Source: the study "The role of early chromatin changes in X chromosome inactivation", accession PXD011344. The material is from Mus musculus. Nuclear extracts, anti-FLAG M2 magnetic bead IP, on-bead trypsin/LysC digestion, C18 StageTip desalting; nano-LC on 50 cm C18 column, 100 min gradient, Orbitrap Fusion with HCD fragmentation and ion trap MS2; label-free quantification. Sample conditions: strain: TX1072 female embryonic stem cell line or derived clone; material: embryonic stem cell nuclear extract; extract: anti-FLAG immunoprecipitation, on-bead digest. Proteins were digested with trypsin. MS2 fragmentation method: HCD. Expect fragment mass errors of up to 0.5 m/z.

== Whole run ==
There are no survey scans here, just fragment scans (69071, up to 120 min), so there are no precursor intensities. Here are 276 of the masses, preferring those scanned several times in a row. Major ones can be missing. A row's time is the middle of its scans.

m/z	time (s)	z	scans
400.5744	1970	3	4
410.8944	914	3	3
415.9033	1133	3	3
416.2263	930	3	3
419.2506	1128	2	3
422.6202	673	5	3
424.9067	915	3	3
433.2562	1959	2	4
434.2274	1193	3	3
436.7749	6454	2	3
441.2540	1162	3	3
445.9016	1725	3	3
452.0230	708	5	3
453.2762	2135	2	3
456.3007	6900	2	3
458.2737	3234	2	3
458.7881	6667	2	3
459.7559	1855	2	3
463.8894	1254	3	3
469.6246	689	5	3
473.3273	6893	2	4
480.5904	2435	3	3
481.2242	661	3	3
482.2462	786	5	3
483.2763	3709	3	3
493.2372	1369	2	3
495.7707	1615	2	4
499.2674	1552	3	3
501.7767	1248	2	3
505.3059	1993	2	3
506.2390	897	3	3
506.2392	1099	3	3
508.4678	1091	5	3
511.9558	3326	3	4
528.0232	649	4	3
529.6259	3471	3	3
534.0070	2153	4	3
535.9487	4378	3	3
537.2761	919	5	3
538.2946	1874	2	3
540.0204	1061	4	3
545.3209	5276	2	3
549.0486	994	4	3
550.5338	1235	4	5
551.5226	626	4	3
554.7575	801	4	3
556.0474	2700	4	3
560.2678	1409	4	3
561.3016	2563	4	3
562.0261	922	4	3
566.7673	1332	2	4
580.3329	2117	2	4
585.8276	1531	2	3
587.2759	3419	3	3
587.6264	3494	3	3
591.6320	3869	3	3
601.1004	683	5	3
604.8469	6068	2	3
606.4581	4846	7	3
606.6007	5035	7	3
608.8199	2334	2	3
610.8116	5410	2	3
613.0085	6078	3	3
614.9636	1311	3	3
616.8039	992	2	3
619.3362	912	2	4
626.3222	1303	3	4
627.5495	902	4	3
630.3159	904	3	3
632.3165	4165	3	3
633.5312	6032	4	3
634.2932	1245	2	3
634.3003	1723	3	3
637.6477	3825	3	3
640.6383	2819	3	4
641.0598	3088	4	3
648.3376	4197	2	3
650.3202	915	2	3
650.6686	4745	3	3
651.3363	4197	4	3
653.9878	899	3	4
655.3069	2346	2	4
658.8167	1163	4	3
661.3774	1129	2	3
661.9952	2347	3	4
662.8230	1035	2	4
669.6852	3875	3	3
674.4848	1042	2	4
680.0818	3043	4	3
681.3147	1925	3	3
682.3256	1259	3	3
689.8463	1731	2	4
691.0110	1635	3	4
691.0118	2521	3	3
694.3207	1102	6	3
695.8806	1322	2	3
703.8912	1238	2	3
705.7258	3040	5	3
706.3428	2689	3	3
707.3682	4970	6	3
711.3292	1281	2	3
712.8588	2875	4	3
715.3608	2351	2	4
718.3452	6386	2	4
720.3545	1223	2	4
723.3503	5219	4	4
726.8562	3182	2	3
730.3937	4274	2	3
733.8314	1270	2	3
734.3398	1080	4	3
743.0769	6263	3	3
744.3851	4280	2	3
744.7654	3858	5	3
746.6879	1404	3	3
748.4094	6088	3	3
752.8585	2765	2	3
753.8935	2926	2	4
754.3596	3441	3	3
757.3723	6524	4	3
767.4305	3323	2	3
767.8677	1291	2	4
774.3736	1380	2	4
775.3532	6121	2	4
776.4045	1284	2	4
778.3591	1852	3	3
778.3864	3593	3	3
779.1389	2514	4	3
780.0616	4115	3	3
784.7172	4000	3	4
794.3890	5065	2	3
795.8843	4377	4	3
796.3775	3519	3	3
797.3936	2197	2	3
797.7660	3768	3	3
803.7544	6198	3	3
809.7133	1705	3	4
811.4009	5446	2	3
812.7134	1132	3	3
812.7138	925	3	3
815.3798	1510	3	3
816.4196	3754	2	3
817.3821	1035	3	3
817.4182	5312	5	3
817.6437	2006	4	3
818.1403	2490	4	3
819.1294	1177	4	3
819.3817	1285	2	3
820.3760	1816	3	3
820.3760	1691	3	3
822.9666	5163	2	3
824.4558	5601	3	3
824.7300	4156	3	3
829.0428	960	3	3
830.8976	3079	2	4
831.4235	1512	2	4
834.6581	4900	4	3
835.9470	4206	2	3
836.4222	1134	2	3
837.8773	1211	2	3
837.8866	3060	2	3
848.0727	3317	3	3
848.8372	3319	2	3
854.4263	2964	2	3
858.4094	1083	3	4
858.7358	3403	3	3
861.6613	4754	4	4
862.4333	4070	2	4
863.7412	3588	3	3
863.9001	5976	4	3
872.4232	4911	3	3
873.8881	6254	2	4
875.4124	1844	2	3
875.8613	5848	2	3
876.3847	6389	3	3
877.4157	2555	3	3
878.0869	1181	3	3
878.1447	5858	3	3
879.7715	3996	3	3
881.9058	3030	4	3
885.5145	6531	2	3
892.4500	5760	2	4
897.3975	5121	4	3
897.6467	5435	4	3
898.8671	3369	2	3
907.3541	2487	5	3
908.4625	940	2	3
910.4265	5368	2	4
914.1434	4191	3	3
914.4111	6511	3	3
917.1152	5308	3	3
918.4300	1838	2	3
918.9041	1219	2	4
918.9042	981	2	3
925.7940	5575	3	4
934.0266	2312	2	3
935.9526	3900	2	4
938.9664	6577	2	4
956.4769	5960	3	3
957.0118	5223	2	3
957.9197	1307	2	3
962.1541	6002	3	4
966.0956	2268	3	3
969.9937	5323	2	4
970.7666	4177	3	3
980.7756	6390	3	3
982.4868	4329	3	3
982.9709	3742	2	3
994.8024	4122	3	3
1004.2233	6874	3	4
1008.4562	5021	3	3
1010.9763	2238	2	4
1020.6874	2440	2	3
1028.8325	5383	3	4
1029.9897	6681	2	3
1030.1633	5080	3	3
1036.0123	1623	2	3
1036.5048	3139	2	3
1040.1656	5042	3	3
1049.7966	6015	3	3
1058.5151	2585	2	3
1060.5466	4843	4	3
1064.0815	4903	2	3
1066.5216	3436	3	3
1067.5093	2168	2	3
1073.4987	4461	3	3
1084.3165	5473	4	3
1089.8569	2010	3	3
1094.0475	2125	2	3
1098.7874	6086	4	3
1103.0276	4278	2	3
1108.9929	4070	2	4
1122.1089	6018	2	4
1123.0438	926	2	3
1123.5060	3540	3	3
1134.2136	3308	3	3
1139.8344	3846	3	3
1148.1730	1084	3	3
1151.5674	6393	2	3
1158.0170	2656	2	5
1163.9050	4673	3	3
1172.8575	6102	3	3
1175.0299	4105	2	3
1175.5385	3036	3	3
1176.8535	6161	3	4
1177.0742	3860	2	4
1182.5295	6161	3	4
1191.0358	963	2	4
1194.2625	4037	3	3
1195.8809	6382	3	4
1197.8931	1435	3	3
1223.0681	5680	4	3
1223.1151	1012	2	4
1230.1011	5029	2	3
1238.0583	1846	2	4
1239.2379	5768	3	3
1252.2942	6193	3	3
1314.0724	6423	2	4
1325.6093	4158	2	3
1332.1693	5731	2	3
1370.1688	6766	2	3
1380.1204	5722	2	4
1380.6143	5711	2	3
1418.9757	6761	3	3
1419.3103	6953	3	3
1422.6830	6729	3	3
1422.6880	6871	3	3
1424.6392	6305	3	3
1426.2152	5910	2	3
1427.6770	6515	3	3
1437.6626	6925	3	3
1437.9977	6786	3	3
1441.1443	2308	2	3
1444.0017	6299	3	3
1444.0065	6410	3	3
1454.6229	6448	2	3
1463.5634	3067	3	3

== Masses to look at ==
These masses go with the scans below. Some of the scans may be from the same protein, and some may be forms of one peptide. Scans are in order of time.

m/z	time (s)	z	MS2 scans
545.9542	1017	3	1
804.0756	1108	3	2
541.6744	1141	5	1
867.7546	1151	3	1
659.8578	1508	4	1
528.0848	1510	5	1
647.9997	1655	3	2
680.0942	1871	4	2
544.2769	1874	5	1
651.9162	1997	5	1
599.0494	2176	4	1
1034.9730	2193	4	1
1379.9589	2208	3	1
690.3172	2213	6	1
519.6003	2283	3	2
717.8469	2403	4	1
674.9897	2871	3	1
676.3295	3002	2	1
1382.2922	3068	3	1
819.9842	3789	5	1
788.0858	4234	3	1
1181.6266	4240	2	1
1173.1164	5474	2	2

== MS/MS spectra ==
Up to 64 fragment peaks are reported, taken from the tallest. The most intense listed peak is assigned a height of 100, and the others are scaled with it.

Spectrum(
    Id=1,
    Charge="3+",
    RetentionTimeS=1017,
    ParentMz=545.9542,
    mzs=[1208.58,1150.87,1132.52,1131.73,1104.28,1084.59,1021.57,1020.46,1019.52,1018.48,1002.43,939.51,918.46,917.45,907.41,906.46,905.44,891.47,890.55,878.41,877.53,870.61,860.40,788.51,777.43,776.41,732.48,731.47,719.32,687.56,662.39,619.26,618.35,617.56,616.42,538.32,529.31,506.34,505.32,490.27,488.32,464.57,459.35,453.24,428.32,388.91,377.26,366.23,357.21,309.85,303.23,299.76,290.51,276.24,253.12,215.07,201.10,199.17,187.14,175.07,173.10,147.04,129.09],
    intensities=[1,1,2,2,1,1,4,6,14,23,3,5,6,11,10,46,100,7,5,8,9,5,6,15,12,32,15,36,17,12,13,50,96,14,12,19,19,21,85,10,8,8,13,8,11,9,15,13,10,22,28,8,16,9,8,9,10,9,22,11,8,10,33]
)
Sequences that fit:
1. RSLATSCGEILSDRK (0.99)
Matched peaks: 147.04 is y1; 303.23 is y2; 505.32 is y4; 253.12 is y4^2; 618.35 is y5; 309.85 is y5^2; 731.47 is y6; 366.23 is y6^2; 860.40 is y7; 917.45 is y8; 459.35 is y8^2; 1208.58 is y11; 357.21 is b3; 428.32 is b4; 529.31 is b5; 616.42 is b6; 719.32 is b7; 776.41 is b8; 388.91 is b8^2; 905.44 is b9; 453.24 is b9^2; 1018.48 is b10; 1131.73 is b11; 1002.43 is y9-H2O; 129.09 is a1 or y1-H2O; 506.34 is y4 isotope; 619.26 is y5 isotope; 732.48 is y6 isotope; 777.43 is b8 isotope; 906.46 is b9 isotope; 918.46 is y8 isotope; 1019.52 is b10 isotope

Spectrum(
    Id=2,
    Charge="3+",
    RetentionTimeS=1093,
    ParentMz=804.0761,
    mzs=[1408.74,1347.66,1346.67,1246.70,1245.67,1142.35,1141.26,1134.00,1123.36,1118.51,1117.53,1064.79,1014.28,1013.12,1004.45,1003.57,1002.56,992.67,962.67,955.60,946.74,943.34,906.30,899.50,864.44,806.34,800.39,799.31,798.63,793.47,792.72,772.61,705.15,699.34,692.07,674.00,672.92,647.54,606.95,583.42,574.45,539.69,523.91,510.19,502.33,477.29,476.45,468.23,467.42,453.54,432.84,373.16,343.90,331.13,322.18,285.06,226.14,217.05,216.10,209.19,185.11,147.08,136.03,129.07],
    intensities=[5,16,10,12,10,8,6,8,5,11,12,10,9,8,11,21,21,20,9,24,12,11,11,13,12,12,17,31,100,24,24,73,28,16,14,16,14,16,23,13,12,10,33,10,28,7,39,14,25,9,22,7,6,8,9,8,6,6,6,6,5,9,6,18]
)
Sequences that fit:
1. QRTPMLHSLTQDGTWRPGNSK (0.99)
Matched peaks: 147.08 is y1; 502.33 is y5; 1002.56 is y9; 1117.53 is y10; 373.16 is y10^3; 1245.67 is y11; 1346.67 is y12; 674.00 is y12^2; 1013.12 is y18^2; 285.06 is b2; 864.44 is b7; 432.84 is b7^2; 476.45 is b8^2; 583.42 is b10^2; 647.54 is b11^2; 1408.74 is b12; 705.15 is b12^2; 1003.57 is b17^2; 129.07 is y1-H2O; 216.10 is y2-H2O; 331.13 is y3-NH3; 523.91 is b9-H2O^2; 574.45 is b10-H2O^2; 699.34 is a6

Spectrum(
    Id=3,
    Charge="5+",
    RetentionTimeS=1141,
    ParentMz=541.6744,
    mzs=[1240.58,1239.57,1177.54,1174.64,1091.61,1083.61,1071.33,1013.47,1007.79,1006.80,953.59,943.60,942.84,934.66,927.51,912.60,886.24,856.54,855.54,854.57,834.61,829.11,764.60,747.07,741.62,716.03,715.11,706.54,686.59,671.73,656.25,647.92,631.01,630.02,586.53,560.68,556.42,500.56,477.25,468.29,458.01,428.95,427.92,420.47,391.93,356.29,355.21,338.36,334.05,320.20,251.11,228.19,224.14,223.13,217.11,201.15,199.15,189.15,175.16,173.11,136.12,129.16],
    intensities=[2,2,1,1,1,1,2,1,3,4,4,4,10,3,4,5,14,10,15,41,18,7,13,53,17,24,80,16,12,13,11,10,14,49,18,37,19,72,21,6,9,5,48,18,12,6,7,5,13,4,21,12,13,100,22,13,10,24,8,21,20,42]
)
Sequences that fit:
1. SYSEPEKINEVGLSGDHRPHPTVR (0.99)
Matched peaks: 175.16 is y1; 706.54 is y6; 500.56 is y8^2; 586.53 is y10^2; 630.02 is y11^2; 686.59 is y12^2; 458.01 is y12^3; 715.11 is y13^2; 477.25 is y13^3; 764.60 is y14^2; 829.11 is y15^2; 886.24 is y16^2; 942.84 is y17^2; 1006.80 is y18^2; 671.73 is y18^3; 747.07 is y20^3; 251.11 is b2; 338.36 is b3; 1177.54 is b10; 320.20 is b3-H2O; 223.13 is a2; 136.12 is immonium Y

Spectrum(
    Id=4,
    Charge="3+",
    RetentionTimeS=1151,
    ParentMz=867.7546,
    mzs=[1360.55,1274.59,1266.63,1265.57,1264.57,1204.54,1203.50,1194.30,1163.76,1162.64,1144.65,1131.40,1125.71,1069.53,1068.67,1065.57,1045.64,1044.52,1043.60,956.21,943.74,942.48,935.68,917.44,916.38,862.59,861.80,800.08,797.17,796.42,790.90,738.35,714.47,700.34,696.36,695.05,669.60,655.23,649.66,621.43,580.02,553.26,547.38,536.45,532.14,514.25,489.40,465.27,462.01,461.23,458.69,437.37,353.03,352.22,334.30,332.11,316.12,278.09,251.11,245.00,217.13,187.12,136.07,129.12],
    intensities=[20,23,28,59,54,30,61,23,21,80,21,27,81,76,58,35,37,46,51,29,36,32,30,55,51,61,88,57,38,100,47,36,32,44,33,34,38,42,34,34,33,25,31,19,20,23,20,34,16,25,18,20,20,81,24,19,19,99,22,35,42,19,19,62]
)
Sequences that fit:
1. LTHLSSGKEIGNVGYQSEGHLDCR picked at isotope +1 (0.40)
2. LTHLSSGKEIGN(+0.98)VGYQSEGHLDCR (0.20)
3. LTHLSSGKEIGNVGYQ(+0.98)SEGHLDCR (0.20)
Matched peaks (top candidate): 278.09 is y2; 700.34 is y6; 916.38 is y8; 458.69 is y8^2; 1044.52 is y9; 1264.57 is y11; 1068.67 is y20^2; 352.22 is b3; 465.27 is b4; 696.36 is b7; 334.30 is b3-H2O; 187.12 is a2; 437.37 is a4; 861.80 is precursor-H2O^3; 136.07 is immonium Y; 353.03 is b3 isotope; 1045.64 is y9 isotope

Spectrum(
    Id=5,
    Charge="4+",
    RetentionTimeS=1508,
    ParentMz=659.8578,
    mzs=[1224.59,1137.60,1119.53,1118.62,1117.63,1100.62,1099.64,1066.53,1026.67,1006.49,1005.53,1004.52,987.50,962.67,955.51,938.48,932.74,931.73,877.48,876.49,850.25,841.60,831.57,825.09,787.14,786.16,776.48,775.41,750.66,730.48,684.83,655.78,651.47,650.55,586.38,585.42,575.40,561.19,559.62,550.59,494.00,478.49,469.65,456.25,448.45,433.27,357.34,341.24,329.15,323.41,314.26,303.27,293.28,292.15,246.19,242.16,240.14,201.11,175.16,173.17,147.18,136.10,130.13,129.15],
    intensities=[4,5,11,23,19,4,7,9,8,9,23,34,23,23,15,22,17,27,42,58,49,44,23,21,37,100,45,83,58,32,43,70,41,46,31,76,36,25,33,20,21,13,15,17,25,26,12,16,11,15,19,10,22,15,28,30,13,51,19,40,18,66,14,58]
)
Sequences that fit:
1. RLGTFAEYQASWKEQKKPLEAR (0.90)
Matched peaks: 175.16 is y1; 246.19 is y2; 585.42 is y5; 293.28 is y5^2; 841.60 is y7; 750.66 is y12^2; 786.16 is y13^2; 850.25 is y14^2; 931.73 is y15^2; 575.40 is b5; 775.41 is b7; 938.48 is b8; 1066.53 is b9; 1137.60 is b10; 1224.59 is b11; 962.67 is b16^2; 1026.67 is b17^2; 684.83 is b17^3; 129.15 is a1; 242.16 is a2; 357.34 is y6^2 or y3-H2O; 655.78 is precursor-H2O^4; 136.10 is immonium Y; 586.38 is y5 isotope; 776.48 is b7 isotope

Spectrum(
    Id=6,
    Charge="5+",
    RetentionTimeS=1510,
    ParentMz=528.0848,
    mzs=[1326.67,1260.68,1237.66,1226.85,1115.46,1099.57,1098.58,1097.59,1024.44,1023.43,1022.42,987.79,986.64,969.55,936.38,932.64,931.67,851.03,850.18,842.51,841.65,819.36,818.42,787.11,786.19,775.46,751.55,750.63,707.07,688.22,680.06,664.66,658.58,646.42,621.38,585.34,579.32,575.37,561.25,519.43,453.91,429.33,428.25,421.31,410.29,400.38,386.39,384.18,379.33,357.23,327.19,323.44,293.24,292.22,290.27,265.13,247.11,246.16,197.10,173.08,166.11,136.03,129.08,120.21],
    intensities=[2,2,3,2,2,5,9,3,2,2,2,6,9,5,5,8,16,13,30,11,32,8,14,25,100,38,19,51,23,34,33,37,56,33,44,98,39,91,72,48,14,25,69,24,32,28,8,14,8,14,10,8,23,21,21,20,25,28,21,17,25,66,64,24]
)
Same neutral mass as scan 5, in a different charge state and at about the same time. Shared peaks include that scan's y2, y5, y5^2, y7, y12^2, y13^2, y14^2 and y15^2.
Sequences that fit:
1. RLGTFAEYQASWKEQKKPLEAR (0.99)
Matched peaks: 246.16 is y2; 585.34 is y5; 293.24 is y5^2; 841.65 is y7; 421.31 is y7^2; 969.55 is y8; 1098.58 is y9; 1226.85 is y10; 707.07 is y11^2; 750.63 is y12^2; 786.19 is y13^2; 850.18 is y14^2; 931.67 is y15^2; 621.38 is y15^3; 664.66 is y16^3; 688.22 is y17^3; 327.19 is b3; 428.25 is b4; 575.37 is b5; 646.42 is b6; 775.46 is b7; 1022.42 is y17-H2O^2; 410.29 is b4-H2O; 129.08 is a1; 400.38 is a4; 357.23 is y3-H2O or y6^2; 120.21 is immonium F; 136.03 is immonium Y; 429.33 is b4 isotope; 842.51 is y7 isotope; 1099.57 is y9 isotope

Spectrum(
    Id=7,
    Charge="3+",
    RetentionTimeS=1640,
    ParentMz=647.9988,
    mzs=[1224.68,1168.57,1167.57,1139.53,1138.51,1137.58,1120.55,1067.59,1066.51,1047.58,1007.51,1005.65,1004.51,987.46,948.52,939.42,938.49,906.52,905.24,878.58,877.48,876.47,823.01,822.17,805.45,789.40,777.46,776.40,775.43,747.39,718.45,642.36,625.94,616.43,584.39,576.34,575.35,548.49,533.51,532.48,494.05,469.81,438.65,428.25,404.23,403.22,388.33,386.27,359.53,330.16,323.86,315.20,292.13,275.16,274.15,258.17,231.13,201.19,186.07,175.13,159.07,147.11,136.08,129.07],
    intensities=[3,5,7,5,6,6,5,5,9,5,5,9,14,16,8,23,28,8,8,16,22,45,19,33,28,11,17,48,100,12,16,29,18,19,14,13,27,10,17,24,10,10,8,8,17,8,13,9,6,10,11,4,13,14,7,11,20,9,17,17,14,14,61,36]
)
Compared with scan 6, the neutral mass is about 694.41 Da lighter. Shared peaks include that scan's b4, b5 and b7. Shifted by that mass, divided by the ion's charge: scan 6's y7 to 147.11 (y1 here), y8 to 275.16 (y2 here), y9 to 404.23 (y3 here), y12^2 to 403.22 (y6^2 here), y15^2 to 584.39 (y9^2 here).
Sequences that fit:
1. RLGTFAEYQASWKEQK (0.99)
Matched peaks: 147.11 is y1; 275.16 is y2; 404.23 is y3; 718.45 is y5; 805.45 is y6; 403.22 is y6^2; 876.47 is y7; 1004.51 is y8; 1167.57 is y9; 584.39 is y9^2; 428.25 is b4; 575.35 is b5; 323.86 is b6^2; 775.43 is b7; 388.33 is b7^2; 938.49 is b8; 469.81 is b8^2; 1066.51 is b9; 1137.58 is b10; 1224.68 is b11; 258.17 is y2-NH3; 386.27 is y3-H2O; 1120.55 is b10-NH3; 747.39 is a7; 129.07 is y1-H2O or a1; 642.36 is precursor-H2O^3; 136.08 is immonium Y; 159.07 is immonium W; 576.34 is b5 isotope; 776.40 is b7 isotope; 877.48 is y7 isotope; 1005.65 is y8 isotope; 1067.59 is b9 isotope; 1168.57 is y9 isotope

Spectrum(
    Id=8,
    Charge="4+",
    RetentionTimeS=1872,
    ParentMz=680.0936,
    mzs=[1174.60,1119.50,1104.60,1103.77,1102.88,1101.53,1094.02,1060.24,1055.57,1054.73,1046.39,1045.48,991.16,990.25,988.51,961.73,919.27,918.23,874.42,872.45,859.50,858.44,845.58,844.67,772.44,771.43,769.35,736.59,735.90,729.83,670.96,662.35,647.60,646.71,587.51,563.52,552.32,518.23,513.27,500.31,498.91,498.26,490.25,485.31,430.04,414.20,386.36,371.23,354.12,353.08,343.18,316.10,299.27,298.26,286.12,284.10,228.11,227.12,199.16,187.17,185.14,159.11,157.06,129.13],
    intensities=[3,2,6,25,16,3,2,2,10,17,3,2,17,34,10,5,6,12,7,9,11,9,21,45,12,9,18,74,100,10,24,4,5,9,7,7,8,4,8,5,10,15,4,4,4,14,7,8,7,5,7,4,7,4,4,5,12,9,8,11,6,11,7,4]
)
Sequences that fit:
1. ADVGAVPEGSFPSTYKEHLKEAQTR (0.99)
Matched peaks: 844.67 is y14^2; 563.52 is y14^3; 918.23 is y15^2; 961.73 is y16^2; 990.25 is y17^2; 1054.73 is y18^2; 1102.88 is y19^2; 735.90 is y19^3; 187.17 is b2; 286.12 is b3; 343.18 is b4; 414.20 is b5; 513.27 is b6; 772.44 is b22^3; 859.50 is b17-H2O^2; 159.11 is a2; 485.31 is a6

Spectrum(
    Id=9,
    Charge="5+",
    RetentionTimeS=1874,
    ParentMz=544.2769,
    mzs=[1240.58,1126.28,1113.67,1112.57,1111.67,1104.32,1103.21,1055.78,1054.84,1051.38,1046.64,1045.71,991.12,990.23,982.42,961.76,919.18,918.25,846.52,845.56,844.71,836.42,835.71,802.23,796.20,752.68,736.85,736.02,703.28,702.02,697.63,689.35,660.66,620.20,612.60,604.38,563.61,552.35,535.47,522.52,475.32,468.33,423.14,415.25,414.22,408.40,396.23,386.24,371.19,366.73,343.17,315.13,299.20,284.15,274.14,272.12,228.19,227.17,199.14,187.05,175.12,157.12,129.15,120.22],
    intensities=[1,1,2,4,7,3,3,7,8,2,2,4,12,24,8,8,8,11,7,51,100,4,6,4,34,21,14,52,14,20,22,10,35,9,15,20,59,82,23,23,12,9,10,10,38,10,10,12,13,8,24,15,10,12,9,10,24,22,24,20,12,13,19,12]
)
Same neutral mass as scan 8, in a different charge state and at about the same time. Recurring here: that scan's b5, y14^3, y15^2, y16^2, y17^2, y18^2, y19^2 and y19^3.
Sequences that fit:
1. ADVGAVPEGSFPSTYKEHLKEAQTR (0.99)
Matched peaks: 175.12 is y1; 475.32 is y4; 604.38 is y5; 366.73 is y6^2; 982.42 is y8; 1111.67 is y9; 702.02 is y11^2; 752.68 is y12^2; 796.20 is y13^2; 563.61 is y14^3; 918.25 is y15^2; 612.60 is y15^3; 961.76 is y16^2; 990.23 is y17^2; 660.66 is y17^3; 1054.84 is y18^2; 1103.21 is y19^2; 736.02 is y19^3; 187.05 is b2; 343.17 is b4; 414.22 is b5; 157.12 is y1-H2O; 1045.71 is y18-H2O^2; 396.23 is b5-H2O; 386.24 is y3-H2O or a5; 844.71 is y14^2 or y23^3; 120.22 is immonium F; 415.25 is b5 isotope; 1112.57 is y9 isotope

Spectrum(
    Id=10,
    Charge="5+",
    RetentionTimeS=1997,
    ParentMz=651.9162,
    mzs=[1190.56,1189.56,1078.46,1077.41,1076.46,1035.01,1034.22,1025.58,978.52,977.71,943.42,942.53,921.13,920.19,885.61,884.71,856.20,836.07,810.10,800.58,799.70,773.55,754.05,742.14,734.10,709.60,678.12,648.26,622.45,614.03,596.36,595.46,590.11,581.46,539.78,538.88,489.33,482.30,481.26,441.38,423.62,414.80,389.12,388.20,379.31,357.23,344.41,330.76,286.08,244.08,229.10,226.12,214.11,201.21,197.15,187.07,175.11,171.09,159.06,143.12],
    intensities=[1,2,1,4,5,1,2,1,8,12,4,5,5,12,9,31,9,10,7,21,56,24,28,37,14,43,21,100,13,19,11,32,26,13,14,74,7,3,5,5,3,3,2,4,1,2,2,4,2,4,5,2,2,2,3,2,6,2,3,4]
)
Sequences that fit:
1. SSGRYHSADDILDAGLDQQQRPQYIHER (0.99)
Matched peaks: 441.38 is y3; 942.53 is y7; 678.12 is y10^2; 742.14 is y11^2; 799.70 is y12^2; 856.20 is y13^2; 884.71 is y14^2; 590.11 is y14^3; 920.19 is y15^2; 977.71 is y16^2; 388.20 is b4; 481.26 is b9^2; 1076.46 is b10; 538.88 is b10^2; 1189.56 is b11; 595.46 is b11^2; 709.60 is b13^2; 773.55 is b15^2; 614.03 is y9^2 or y15^3; 648.26 is precursor-H2O^5; 1077.41 is b10 isotope; 1190.56 is b11 isotope

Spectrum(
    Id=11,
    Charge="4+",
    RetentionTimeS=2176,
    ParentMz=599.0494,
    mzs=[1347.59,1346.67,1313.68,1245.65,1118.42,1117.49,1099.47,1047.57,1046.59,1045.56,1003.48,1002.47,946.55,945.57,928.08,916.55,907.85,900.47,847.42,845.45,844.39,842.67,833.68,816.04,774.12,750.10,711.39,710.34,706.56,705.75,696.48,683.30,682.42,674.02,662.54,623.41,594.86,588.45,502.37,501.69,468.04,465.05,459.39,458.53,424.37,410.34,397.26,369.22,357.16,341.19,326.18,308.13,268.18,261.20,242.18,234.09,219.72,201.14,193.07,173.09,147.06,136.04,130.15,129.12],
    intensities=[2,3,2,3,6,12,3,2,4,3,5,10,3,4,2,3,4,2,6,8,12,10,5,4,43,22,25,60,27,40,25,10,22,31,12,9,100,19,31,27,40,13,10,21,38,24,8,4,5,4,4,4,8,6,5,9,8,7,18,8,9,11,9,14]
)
Compared with scan 2, the neutral mass is about 17.04 Da lighter. Recurring here: that scan's y1, y5, y9, y10, y11, y12 and y12^2. Shifted by that mass, divided by the ion's charge: that scan's b2 to 268.18, b7 to 847.42, b7^2 to 424.37, b8^2 to 468.04, b12^2 to 696.48.
Sequences that fit:
1. (-17.03)-QRTPMLHSLTQDGTWRPGNSK (0.99)
Matched peaks: 147.06 is y1; 234.09 is y2; 502.37 is y5; 844.39 is y7; 945.57 is y8; 1002.47 is y9; 501.69 is y9^2; 1117.49 is y10; 1245.65 is y11; 623.41 is y11^2; 1346.67 is y12; 674.02 is y12^2; 774.12 is y14^2; 842.67 is y15^2; 268.18 is b2; 369.22 is b3; 710.34 is b6; 847.42 is b7; 424.37 is b7^2; 468.04 is b8^2; 696.48 is b12^2; 750.10 is b20^3; 129.12 is y1-H2O; 1099.47 is y10-H2O; 916.55 is b8-H2O; 341.19 is a3; 682.42 is a6; 594.86 is precursor-H2O^4; 711.39 is b6 isotope; 845.45 is y7 isotope; 1003.48 is y9 isotope; 1118.42 is y10 isotope; 1347.59 is y12 isotope

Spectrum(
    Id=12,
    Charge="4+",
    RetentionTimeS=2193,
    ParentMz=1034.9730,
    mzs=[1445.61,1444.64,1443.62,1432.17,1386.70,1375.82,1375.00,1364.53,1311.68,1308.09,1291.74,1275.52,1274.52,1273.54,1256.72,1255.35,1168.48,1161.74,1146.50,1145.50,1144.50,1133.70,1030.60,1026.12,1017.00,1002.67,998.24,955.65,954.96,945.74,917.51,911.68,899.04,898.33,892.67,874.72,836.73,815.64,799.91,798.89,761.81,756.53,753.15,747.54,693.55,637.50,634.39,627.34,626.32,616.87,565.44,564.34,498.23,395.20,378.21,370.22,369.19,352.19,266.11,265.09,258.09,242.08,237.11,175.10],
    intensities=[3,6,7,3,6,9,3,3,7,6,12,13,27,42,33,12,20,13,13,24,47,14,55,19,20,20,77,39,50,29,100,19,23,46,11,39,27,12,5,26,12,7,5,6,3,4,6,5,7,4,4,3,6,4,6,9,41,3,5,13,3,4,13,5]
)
Sequences that fit:
1. TYLQQHEETPASHEKEGYHQLNAGIEGCCSGIQEPPR (0.99)
Matched peaks: 175.10 is y1; 369.19 is y3; 498.23 is y4; 626.32 is y5; 1308.09 is y24^2; 1168.48 is y32^3; 1291.74 is y35^3; 265.09 is b2; 378.21 is b3; 634.39 is b5; 693.55 is b12^2; 761.81 is b13^2; 798.89 is b20^3; 836.73 is b21^3; 874.72 is b22^3; 898.33 is b23^3; 1375.00 is b24^2; 917.51 is b24^3; 998.24 is b26^3; 1017.00 is b27^3; 352.19 is y3-NH3; 237.11 is a2; 954.96 is b16^2 or b25^3; 1133.70 is b19^2 or b31^3; 1030.60 is precursor-H2O^4; 370.22 is y3 isotope

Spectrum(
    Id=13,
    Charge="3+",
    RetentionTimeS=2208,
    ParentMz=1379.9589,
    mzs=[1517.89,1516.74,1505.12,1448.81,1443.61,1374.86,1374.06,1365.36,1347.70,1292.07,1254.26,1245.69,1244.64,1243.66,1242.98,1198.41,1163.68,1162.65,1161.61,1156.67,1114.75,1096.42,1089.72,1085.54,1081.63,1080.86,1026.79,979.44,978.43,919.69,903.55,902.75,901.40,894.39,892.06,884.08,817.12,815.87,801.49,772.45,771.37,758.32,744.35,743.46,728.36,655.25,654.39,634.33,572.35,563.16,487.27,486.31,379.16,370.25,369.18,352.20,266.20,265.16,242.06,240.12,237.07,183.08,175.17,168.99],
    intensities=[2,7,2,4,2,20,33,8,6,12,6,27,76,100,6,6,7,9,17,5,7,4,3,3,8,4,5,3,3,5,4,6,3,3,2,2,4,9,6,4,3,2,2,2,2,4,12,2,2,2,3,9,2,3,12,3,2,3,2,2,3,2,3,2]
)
Sequences that fit:
1. TYLQQ(+0.98)HEETPASHEKEGYHQLNAGIEGCCSGIQEPPR (0.15)
2. TYLQ(+0.98)QHEETPASHEKEGYHQLNAGIEGCCSGIQEPPR (0.15)
3. TYLQQHEETPASHEKEGYHQ(+0.98)LNAGIEGCCSGIQEPPR (0.10)
4. TYLQQHEETPASHEKEGYHQLNAGIEGCCSGIQEPPR picked at isotope +1 (0.10)
Matched peaks (top candidate): 175.17 is y1; 369.18 is y3; 1516.74 is y15; 815.87 is y16^2; 1243.66 is y23^2; 1292.07 is y35^3; 265.16 is b2; 772.45 is b6; 901.40 is b7; 352.20 is y3-NH3; 237.07 is a2; 1374.06 is precursor-H2O^3; 1517.89 is y15 isotope

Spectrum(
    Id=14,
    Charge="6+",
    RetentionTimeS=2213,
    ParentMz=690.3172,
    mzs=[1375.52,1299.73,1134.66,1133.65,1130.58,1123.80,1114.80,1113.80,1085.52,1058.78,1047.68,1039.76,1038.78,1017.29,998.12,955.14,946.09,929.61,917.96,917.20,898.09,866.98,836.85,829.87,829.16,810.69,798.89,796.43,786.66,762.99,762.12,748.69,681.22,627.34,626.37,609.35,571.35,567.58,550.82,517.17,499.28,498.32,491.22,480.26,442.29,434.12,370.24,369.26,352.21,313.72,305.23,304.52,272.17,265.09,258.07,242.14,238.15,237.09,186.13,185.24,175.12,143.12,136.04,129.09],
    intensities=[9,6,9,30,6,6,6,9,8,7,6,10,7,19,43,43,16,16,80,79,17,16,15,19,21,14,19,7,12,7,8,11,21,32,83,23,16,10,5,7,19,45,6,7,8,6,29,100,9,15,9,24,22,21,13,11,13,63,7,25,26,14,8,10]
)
The same neutral mass as scan 12, in a different charge state and at about the same time. Shared peaks include that scan's b20^3, b23^3, b24^3, b26^3, y1, y3, y4 and y5.
Sequences that fit:
1. TYLQQHEETPASHEKEGYHQLNAGIEGCCSGIQEPPR (0.99)
Matched peaks: 175.12 is y1; 272.17 is y2; 369.26 is y3; 185.24 is y3^2; 498.32 is y4; 626.37 is y5; 313.72 is y5^2; 796.43 is y7; 442.29 is y8^2; 265.09 is b2; 1130.58 is b9; 762.12 is b13^2; 1133.65 is b19^2; 798.89 is b20^3; 898.09 is b23^3; 1375.52 is b24^2; 917.20 is b24^3; 998.12 is b26^3; 1085.52 is b29^3; 352.21 is y3-NH3; 480.26 is y4-H2O; 609.35 is y5-NH3; 237.09 is a2; 955.14 is b16^2 or b25^3; 136.04 is immonium Y; 370.24 is y3 isotope; 499.28 is y4 isotope; 627.34 is y5 isotope

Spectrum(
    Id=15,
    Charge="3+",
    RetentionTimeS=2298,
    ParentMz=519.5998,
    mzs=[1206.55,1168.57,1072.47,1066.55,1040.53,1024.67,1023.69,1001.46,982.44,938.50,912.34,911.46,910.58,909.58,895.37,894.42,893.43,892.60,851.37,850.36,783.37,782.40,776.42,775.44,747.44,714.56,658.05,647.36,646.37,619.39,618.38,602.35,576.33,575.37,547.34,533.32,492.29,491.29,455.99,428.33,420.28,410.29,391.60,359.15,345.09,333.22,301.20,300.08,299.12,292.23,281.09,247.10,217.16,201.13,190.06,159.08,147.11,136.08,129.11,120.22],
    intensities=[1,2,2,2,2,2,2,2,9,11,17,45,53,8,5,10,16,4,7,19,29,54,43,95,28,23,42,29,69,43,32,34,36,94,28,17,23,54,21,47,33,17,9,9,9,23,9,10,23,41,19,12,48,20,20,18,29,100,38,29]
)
Against scan 7, the neutral mass is about 385.20 Da lighter. Shared peaks include scan 7's b4, b5, b7, b8, b9 and y1. Moved by the same mass: scan 7's y5 to 333.22 (y2 here), y6 to 420.28 (y3 here), y7 to 491.29 (y4 here), y8 to 619.39 (y5 here), y9 to 782.40 (y6 here).
Sequences that fit:
1. RLGTFAEYQASWK (0.99)
Matched peaks: 147.11 is y1; 333.22 is y2; 420.28 is y3; 491.29 is y4; 619.39 is y5; 782.40 is y6; 391.60 is y6^2; 982.44 is y8; 428.33 is b4; 575.37 is b5; 646.37 is b6; 775.44 is b7; 938.50 is b8; 1066.55 is b9; 602.35 is y5-NH3; 893.43 is y7-H2O; 410.29 is b4-H2O; 547.34 is a5; 129.11 is a1 or y1-H2O; 120.22 is immonium F; 136.08 is immonium Y; 159.08 is immonium W; 492.29 is y4 isotope; 576.33 is b5 isotope; 647.36 is b6 isotope; 776.42 is b7 isotope; 783.37 is y6 isotope; 894.42 is y7-H2O isotope

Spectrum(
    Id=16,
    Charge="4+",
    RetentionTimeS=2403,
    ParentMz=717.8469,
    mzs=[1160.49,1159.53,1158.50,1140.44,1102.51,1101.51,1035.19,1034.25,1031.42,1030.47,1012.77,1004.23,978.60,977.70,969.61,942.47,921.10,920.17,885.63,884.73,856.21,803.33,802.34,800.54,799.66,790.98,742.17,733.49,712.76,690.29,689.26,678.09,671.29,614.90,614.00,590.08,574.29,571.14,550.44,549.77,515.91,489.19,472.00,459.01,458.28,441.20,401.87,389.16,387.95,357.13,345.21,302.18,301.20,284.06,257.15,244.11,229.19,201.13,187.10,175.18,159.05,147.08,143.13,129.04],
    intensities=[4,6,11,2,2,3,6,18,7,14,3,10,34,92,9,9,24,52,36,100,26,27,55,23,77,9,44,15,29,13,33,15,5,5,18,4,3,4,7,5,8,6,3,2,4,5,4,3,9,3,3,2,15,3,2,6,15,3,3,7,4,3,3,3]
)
Relative to scan 10, the neutral mass is about 387.19 Da lighter. Shared peaks include that scan's y7, y10^2, y11^2, y12^2, y13^2, y14^2, y15^2 and y16^2. Shifted by that mass, divided by the ion's charge: scan 10's b10 to 689.26 (b6 here), b10^2 to 345.21 (b6^2 here), b11 to 802.34 (b7 here), b11^2 to 401.87 (b7^2 here), b13^2 to 515.91 (b9^2 here).
Sequences that fit:
1. YHSADDILDAGLDQQQRPQYIHER (0.99)
Matched peaks: 175.18 is y1; 942.47 is y7; 549.77 is y8^2; 678.09 is y10^2; 742.17 is y11^2; 799.66 is y12^2; 856.21 is y13^2; 884.73 is y14^2; 920.17 is y15^2; 977.70 is y16^2; 1034.25 is y17^2; 301.20 is b2; 574.29 is b5; 689.26 is b6; 345.21 is b6^2; 802.34 is b7; 401.87 is b7^2; 458.28 is b8^2; 1030.47 is b9; 515.91 is b9^2; 1101.51 is b10; 1158.50 is b11; 1012.77 is b18^2; 671.29 is b6-H2O; 1140.44 is b11-H2O; 614.00 is y9^2 or y15^3; 690.29 is b6 isotope; 803.33 is b7 isotope; 1031.42 is b9 isotope; 1102.51 is b10 isotope; 1159.53 is b11 isotope

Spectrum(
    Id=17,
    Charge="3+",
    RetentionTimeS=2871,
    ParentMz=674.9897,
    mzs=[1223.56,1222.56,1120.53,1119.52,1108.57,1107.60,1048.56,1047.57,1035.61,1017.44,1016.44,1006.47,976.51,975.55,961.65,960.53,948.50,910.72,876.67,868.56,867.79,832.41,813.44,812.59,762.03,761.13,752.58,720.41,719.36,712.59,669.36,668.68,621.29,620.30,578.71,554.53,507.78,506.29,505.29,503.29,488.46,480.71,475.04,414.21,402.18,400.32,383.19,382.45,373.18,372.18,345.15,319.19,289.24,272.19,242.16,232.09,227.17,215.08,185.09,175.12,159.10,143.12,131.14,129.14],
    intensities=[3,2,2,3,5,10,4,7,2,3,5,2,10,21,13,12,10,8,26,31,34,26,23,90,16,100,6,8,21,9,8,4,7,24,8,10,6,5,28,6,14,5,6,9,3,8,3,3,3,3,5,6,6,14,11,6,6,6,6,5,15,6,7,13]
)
Sequences that fit:
1. TGLQCPSNDFKLVDGESGR (0.99)
Matched peaks: 175.12 is y1; 232.09 is y2; 319.19 is y3; 505.29 is y5; 620.30 is y6; 719.36 is y7; 832.41 is y8; 960.53 is y9; 480.71 is y9^2; 1107.60 is y10; 554.53 is y10^2; 1222.56 is y11; 712.59 is y13^2; 761.13 is y14^2; 812.59 is y15^2; 876.67 is y16^2; 961.65 is y18^2; 159.10 is b2; 272.19 is b3; 400.32 is b4; 503.29 is b5; 383.19 is b4-NH3; 131.14 is a2; 506.29 is y5 isotope; 621.29 is y6 isotope; 720.41 is y7 isotope; 1108.57 is y10 isotope

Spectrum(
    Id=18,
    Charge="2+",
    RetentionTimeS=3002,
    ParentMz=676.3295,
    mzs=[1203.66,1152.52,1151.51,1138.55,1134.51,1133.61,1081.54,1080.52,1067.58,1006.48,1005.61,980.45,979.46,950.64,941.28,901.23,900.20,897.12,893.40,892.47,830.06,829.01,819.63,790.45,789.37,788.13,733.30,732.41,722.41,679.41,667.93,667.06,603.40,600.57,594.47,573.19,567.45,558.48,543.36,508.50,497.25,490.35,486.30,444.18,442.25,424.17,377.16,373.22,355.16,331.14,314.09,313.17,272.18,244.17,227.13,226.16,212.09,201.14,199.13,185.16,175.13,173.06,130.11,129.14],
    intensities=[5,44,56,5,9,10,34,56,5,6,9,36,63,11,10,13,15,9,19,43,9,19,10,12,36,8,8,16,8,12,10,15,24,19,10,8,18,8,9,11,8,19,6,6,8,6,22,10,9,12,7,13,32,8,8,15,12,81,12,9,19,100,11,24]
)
Sequences that fit:
1. SLATSCGEILSDR (0.99)
Matched peaks: 175.13 is y1; 377.16 is y3; 603.40 is y5; 732.41 is y6; 789.37 is y7; 892.47 is y8; 979.46 is y9; 1080.52 is y10; 1151.51 is y11; 201.14 is b2; 272.18 is b3; 373.22 is b4; 567.45 is y11-H2O^2; 355.16 is b4-H2O; 442.25 is b5-H2O; 173.06 is a2; 244.17 is a3; 490.35 is y4 or y9^2; 733.30 is y6 isotope; 790.45 is y7 isotope; 893.40 is y8 isotope; 980.45 is y9 isotope; 1081.54 is y10 isotope; 1152.52 is y11 isotope

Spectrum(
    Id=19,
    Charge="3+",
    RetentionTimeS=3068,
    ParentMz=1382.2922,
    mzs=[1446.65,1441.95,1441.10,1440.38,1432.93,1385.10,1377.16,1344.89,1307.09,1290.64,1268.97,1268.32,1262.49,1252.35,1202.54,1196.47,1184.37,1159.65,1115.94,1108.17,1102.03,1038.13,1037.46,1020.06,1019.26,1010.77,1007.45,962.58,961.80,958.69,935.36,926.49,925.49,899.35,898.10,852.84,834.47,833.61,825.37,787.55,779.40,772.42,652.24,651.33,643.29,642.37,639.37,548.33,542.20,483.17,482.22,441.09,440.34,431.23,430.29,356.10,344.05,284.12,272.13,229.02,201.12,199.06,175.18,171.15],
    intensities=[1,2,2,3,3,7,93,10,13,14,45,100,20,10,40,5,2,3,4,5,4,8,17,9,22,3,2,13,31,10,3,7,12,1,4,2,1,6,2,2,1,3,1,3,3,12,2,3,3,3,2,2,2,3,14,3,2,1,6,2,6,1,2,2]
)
Sequences that fit:
1. DLDPTPADQYSGPSEHRTFDHSASSSLSSFPGEPDSAPR (0.90)
Matched peaks: 175.18 is y1; 272.13 is y2; 430.29 is y4; 642.37 is y6; 925.49 is y9; 1159.65 is y11; 958.69 is y19^2; 1010.77 is y29^3; 344.05 is b3; 542.20 is b5; 639.37 is b6; 825.37 is b8; 1184.37 is b21^2; 935.36 is b9-H2O; 1019.26 is b29-H2O^3; 201.12 is a2; 1268.32 is y36^3 or b36^3; 431.23 is y4 isotope; 643.29 is y6 isotope; 926.49 is y9 isotope

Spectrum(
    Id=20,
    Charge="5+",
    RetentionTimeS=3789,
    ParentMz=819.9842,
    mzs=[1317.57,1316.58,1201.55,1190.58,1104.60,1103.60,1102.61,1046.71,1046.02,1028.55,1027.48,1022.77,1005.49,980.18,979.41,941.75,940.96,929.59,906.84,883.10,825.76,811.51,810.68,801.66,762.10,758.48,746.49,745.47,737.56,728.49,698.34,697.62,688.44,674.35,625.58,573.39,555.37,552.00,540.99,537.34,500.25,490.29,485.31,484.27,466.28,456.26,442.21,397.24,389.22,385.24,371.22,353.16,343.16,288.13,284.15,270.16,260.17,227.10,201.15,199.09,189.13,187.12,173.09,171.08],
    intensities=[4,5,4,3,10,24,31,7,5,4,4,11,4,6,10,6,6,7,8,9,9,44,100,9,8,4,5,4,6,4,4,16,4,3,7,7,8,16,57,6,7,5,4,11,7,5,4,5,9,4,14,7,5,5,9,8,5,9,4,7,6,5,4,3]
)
Sequences that fit:
1. STVTLAGDSEAEDCAGDWRADVGAVPEGSFPSTYKEHLK (0.98)
Matched peaks: 397.24 is y3; 199.09 is y3^2; 1005.49 is y8; 1102.61 is y9; 552.00 is y9^2; 625.58 is y10^2; 697.62 is y12^2; 762.10 is y13^2; 810.68 is y14^2; 825.76 is y22^3; 883.10 is y24^3; 906.84 is y25^3; 979.41 is y27^3; 189.13 is b2; 288.13 is b3; 389.22 is b4; 573.39 is b6; 745.47 is b8; 171.08 is b2-H2O; 270.16 is b3-H2O; 371.22 is b4-H2O; 484.27 is b5-H2O; 555.37 is b6-H2O; 485.31 is b5-H2O isotope; 1103.60 is y9 isotope

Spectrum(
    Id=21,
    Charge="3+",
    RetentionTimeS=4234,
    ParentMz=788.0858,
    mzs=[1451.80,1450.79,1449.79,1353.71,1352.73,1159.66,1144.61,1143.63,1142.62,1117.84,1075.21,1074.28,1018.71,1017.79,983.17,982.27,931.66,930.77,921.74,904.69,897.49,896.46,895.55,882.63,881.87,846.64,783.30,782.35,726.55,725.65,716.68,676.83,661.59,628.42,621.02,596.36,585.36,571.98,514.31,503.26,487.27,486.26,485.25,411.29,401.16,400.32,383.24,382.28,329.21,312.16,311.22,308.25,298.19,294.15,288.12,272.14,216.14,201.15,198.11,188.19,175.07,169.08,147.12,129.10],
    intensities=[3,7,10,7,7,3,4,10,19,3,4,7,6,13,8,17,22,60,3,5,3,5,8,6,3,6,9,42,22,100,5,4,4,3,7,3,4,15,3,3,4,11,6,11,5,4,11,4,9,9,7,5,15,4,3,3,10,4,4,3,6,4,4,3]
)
Sequences that fit:
1. QSLACPAELPPLPSGLERDQIK (0.99)
Matched peaks: 147.12 is y1; 1142.62 is y10; 571.98 is y10^2; 628.42 is y11^2; 1352.73 is y12; 676.83 is y12^2; 1449.79 is y13; 725.65 is y13^2; 846.64 is y15^2; 982.27 is y18^2; 1017.79 is y19^2; 1074.28 is y20^2; 1117.84 is y21^2; 216.14 is b2; 329.21 is b3; 400.32 is b4; 129.10 is y1-H2O; 198.11 is b2-H2O; 311.22 is b3-H2O; 312.16 is b3-NH3; 382.28 is b4-H2O; 383.24 is b4-NH3; 895.55 is b9-H2O; 188.19 is a2; 486.26 is b5-NH3 or y4-NH3; 930.77 is y17^2 or b18^2; 1143.63 is y10 isotope; 1353.71 is y12 isotope; 1450.79 is y13 isotope

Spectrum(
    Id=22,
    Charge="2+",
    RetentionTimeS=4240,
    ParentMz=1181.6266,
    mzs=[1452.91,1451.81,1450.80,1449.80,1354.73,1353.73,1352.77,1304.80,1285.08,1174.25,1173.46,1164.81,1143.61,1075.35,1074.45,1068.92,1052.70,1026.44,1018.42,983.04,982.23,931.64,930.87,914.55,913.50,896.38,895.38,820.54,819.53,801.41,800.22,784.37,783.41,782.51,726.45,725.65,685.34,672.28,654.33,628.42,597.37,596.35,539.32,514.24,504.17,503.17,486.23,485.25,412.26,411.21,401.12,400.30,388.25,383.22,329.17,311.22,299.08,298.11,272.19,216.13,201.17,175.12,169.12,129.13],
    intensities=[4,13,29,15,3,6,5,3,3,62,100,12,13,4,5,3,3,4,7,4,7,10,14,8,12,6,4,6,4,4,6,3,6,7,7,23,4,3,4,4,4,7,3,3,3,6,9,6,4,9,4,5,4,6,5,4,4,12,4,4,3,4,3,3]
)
Same neutral mass as scan 21, at another charge and at about the same time. Recurring here: that scan's b2, b3, b4, y11^2, y12, y13 and y13^2.
Sequences that fit:
1. QSLACPAELPPLPSGLERDQIK (0.90)
Matched peaks: 388.25 is y3; 628.42 is y11^2; 1352.77 is y12; 1449.80 is y13; 725.65 is y13^2; 216.13 is b2; 329.17 is b3; 400.30 is b4; 800.22 is b8; 913.50 is b9; 129.13 is y1-H2O; 311.22 is b3-H2O; 383.22 is b4-NH3; 654.33 is b7-NH3; 895.38 is b9-H2O; 896.38 is b9-NH3; 486.23 is b5-NH3 or y4-NH3; 930.87 is y17^2 or b18^2; 1173.46 is precursor-NH3^2; 801.41 is b8 isotope; 914.55 is b9 isotope

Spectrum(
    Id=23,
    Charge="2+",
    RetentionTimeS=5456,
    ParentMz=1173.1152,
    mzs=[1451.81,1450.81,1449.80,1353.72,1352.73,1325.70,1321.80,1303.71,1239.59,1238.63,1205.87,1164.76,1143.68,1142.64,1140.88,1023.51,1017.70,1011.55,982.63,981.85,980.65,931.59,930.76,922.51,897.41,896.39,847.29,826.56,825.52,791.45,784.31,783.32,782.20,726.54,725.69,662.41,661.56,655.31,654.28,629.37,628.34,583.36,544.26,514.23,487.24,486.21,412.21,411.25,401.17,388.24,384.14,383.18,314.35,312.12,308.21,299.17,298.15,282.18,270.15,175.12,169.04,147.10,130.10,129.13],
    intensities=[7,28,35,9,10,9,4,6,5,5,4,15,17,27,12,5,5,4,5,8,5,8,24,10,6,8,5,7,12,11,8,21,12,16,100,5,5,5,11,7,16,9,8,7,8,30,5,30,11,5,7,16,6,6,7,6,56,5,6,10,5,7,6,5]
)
Relative to scan 21, this peptide measures about 17.02 Da lighter. Recurring here: scan 21's y1, y10, y11^2, y12, y13, y13^2 and y19^2. Shifted by that mass: scan 21's b3 to 312.12, b4 to 383.18.
Sequences that fit:
1. (-17.03)-QSLACPAELPPLPSGLERDQIK (0.99)
Matched peaks: 147.10 is y1; 388.24 is y3; 1142.64 is y10; 628.34 is y11^2; 1352.73 is y12; 1449.80 is y13; 725.69 is y13^2; 782.20 is y14^2; 930.76 is y17^2; 1017.70 is y19^2; 312.12 is b3; 383.18 is b4; 486.21 is b5; 583.36 is b6; 654.28 is b7; 783.32 is b8; 896.39 is b9; 129.13 is y1-H2O; 130.10 is y1-NH3; 1238.63 is y11-NH3; 487.24 is b5 isotope; 655.31 is b7 isotope; 784.31 is b8 isotope; 1143.68 is y10 isotope; 1239.59 is y11-NH3 isotope; 1353.72 is y12 isotope; 1450.81 is y13 isotope

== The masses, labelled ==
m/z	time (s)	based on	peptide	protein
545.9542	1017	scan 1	RSLATSCGEILSDRK	Shroom2
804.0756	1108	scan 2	QRTPMLHSLTQDGTWRPGNSK	Shroom2
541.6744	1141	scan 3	SYSEPEKINEVGLSGDHRPHPTVR	Shroom2
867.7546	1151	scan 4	LTHLSSGKEIGNVGYQSEGHLDCR picked at isotope +1 (modification uncertain)	Shroom2
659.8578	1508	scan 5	RLGTFAEYQASWKEQKKPLEAR	Shroom2
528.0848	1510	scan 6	RLGTFAEYQASWKEQKKPLEAR	Shroom2
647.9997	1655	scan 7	RLGTFAEYQASWKEQK	Shroom2
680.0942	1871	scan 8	ADVGAVPEGSFPSTYKEHLKEAQTR	Shroom2
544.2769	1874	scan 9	ADVGAVPEGSFPSTYKEHLKEAQTR	Shroom2
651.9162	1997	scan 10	SSGRYHSADDILDAGLDQQQRPQYIHER	Shroom2
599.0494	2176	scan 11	(-17.03)-QRTPMLHSLTQDGTWRPGNSK	Shroom2
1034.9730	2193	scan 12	TYLQQHEETPASHEKEGYHQLNAGIEGCCSGIQEPPR	Shroom2
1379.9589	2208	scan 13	TYLQQ(+0.98)HEETPASHEKEGYHQLNAGIEGCCSGIQEPPR (only a guess)	Shroom2, if the peptide is right
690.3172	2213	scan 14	TYLQQHEETPASHEKEGYHQLNAGIEGCCSGIQEPPR	Shroom2
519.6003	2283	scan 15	RLGTFAEYQASWK	Shroom2
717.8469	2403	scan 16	YHSADDILDAGLDQQQRPQYIHER	Shroom2
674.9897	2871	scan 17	TGLQCPSNDFKLVDGESGR	Shroom2
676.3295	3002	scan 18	SLATSCGEILSDR	Shroom2
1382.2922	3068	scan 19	DLDPTPADQYSGPSEHRTFDHSASSSLSSFPGEPDSAPR	Shroom2
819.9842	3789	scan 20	STVTLAGDSEAEDCAGDWRADVGAVPEGSFPSTYKEHLK	Shroom2
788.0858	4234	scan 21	QSLACPAELPPLPSGLERDQIK	Shroom2
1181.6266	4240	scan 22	QSLACPAELPPLPSGLERDQIK	Shroom2
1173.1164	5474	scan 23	(-17.03)-QSLACPAELPPLPSGLERDQIK	Shroom2

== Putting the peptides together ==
- Scans 1, 2, 3, 4, 5, 6, 7, 8, 9, 10, 11, 12, 14, 15, 16, 17, 18, 19, 20, 21, 22 and 23: 16 peptides of Protein Shroom2 (Shroom2, A2ALU4). These scans cover residues 378-401, 539-575, 582-600, 604-624, 668-711, 722-760, 796-819, 880-894, 907-956 and 1097-1118 of its 1481 residues. Scan 13 may belong here too.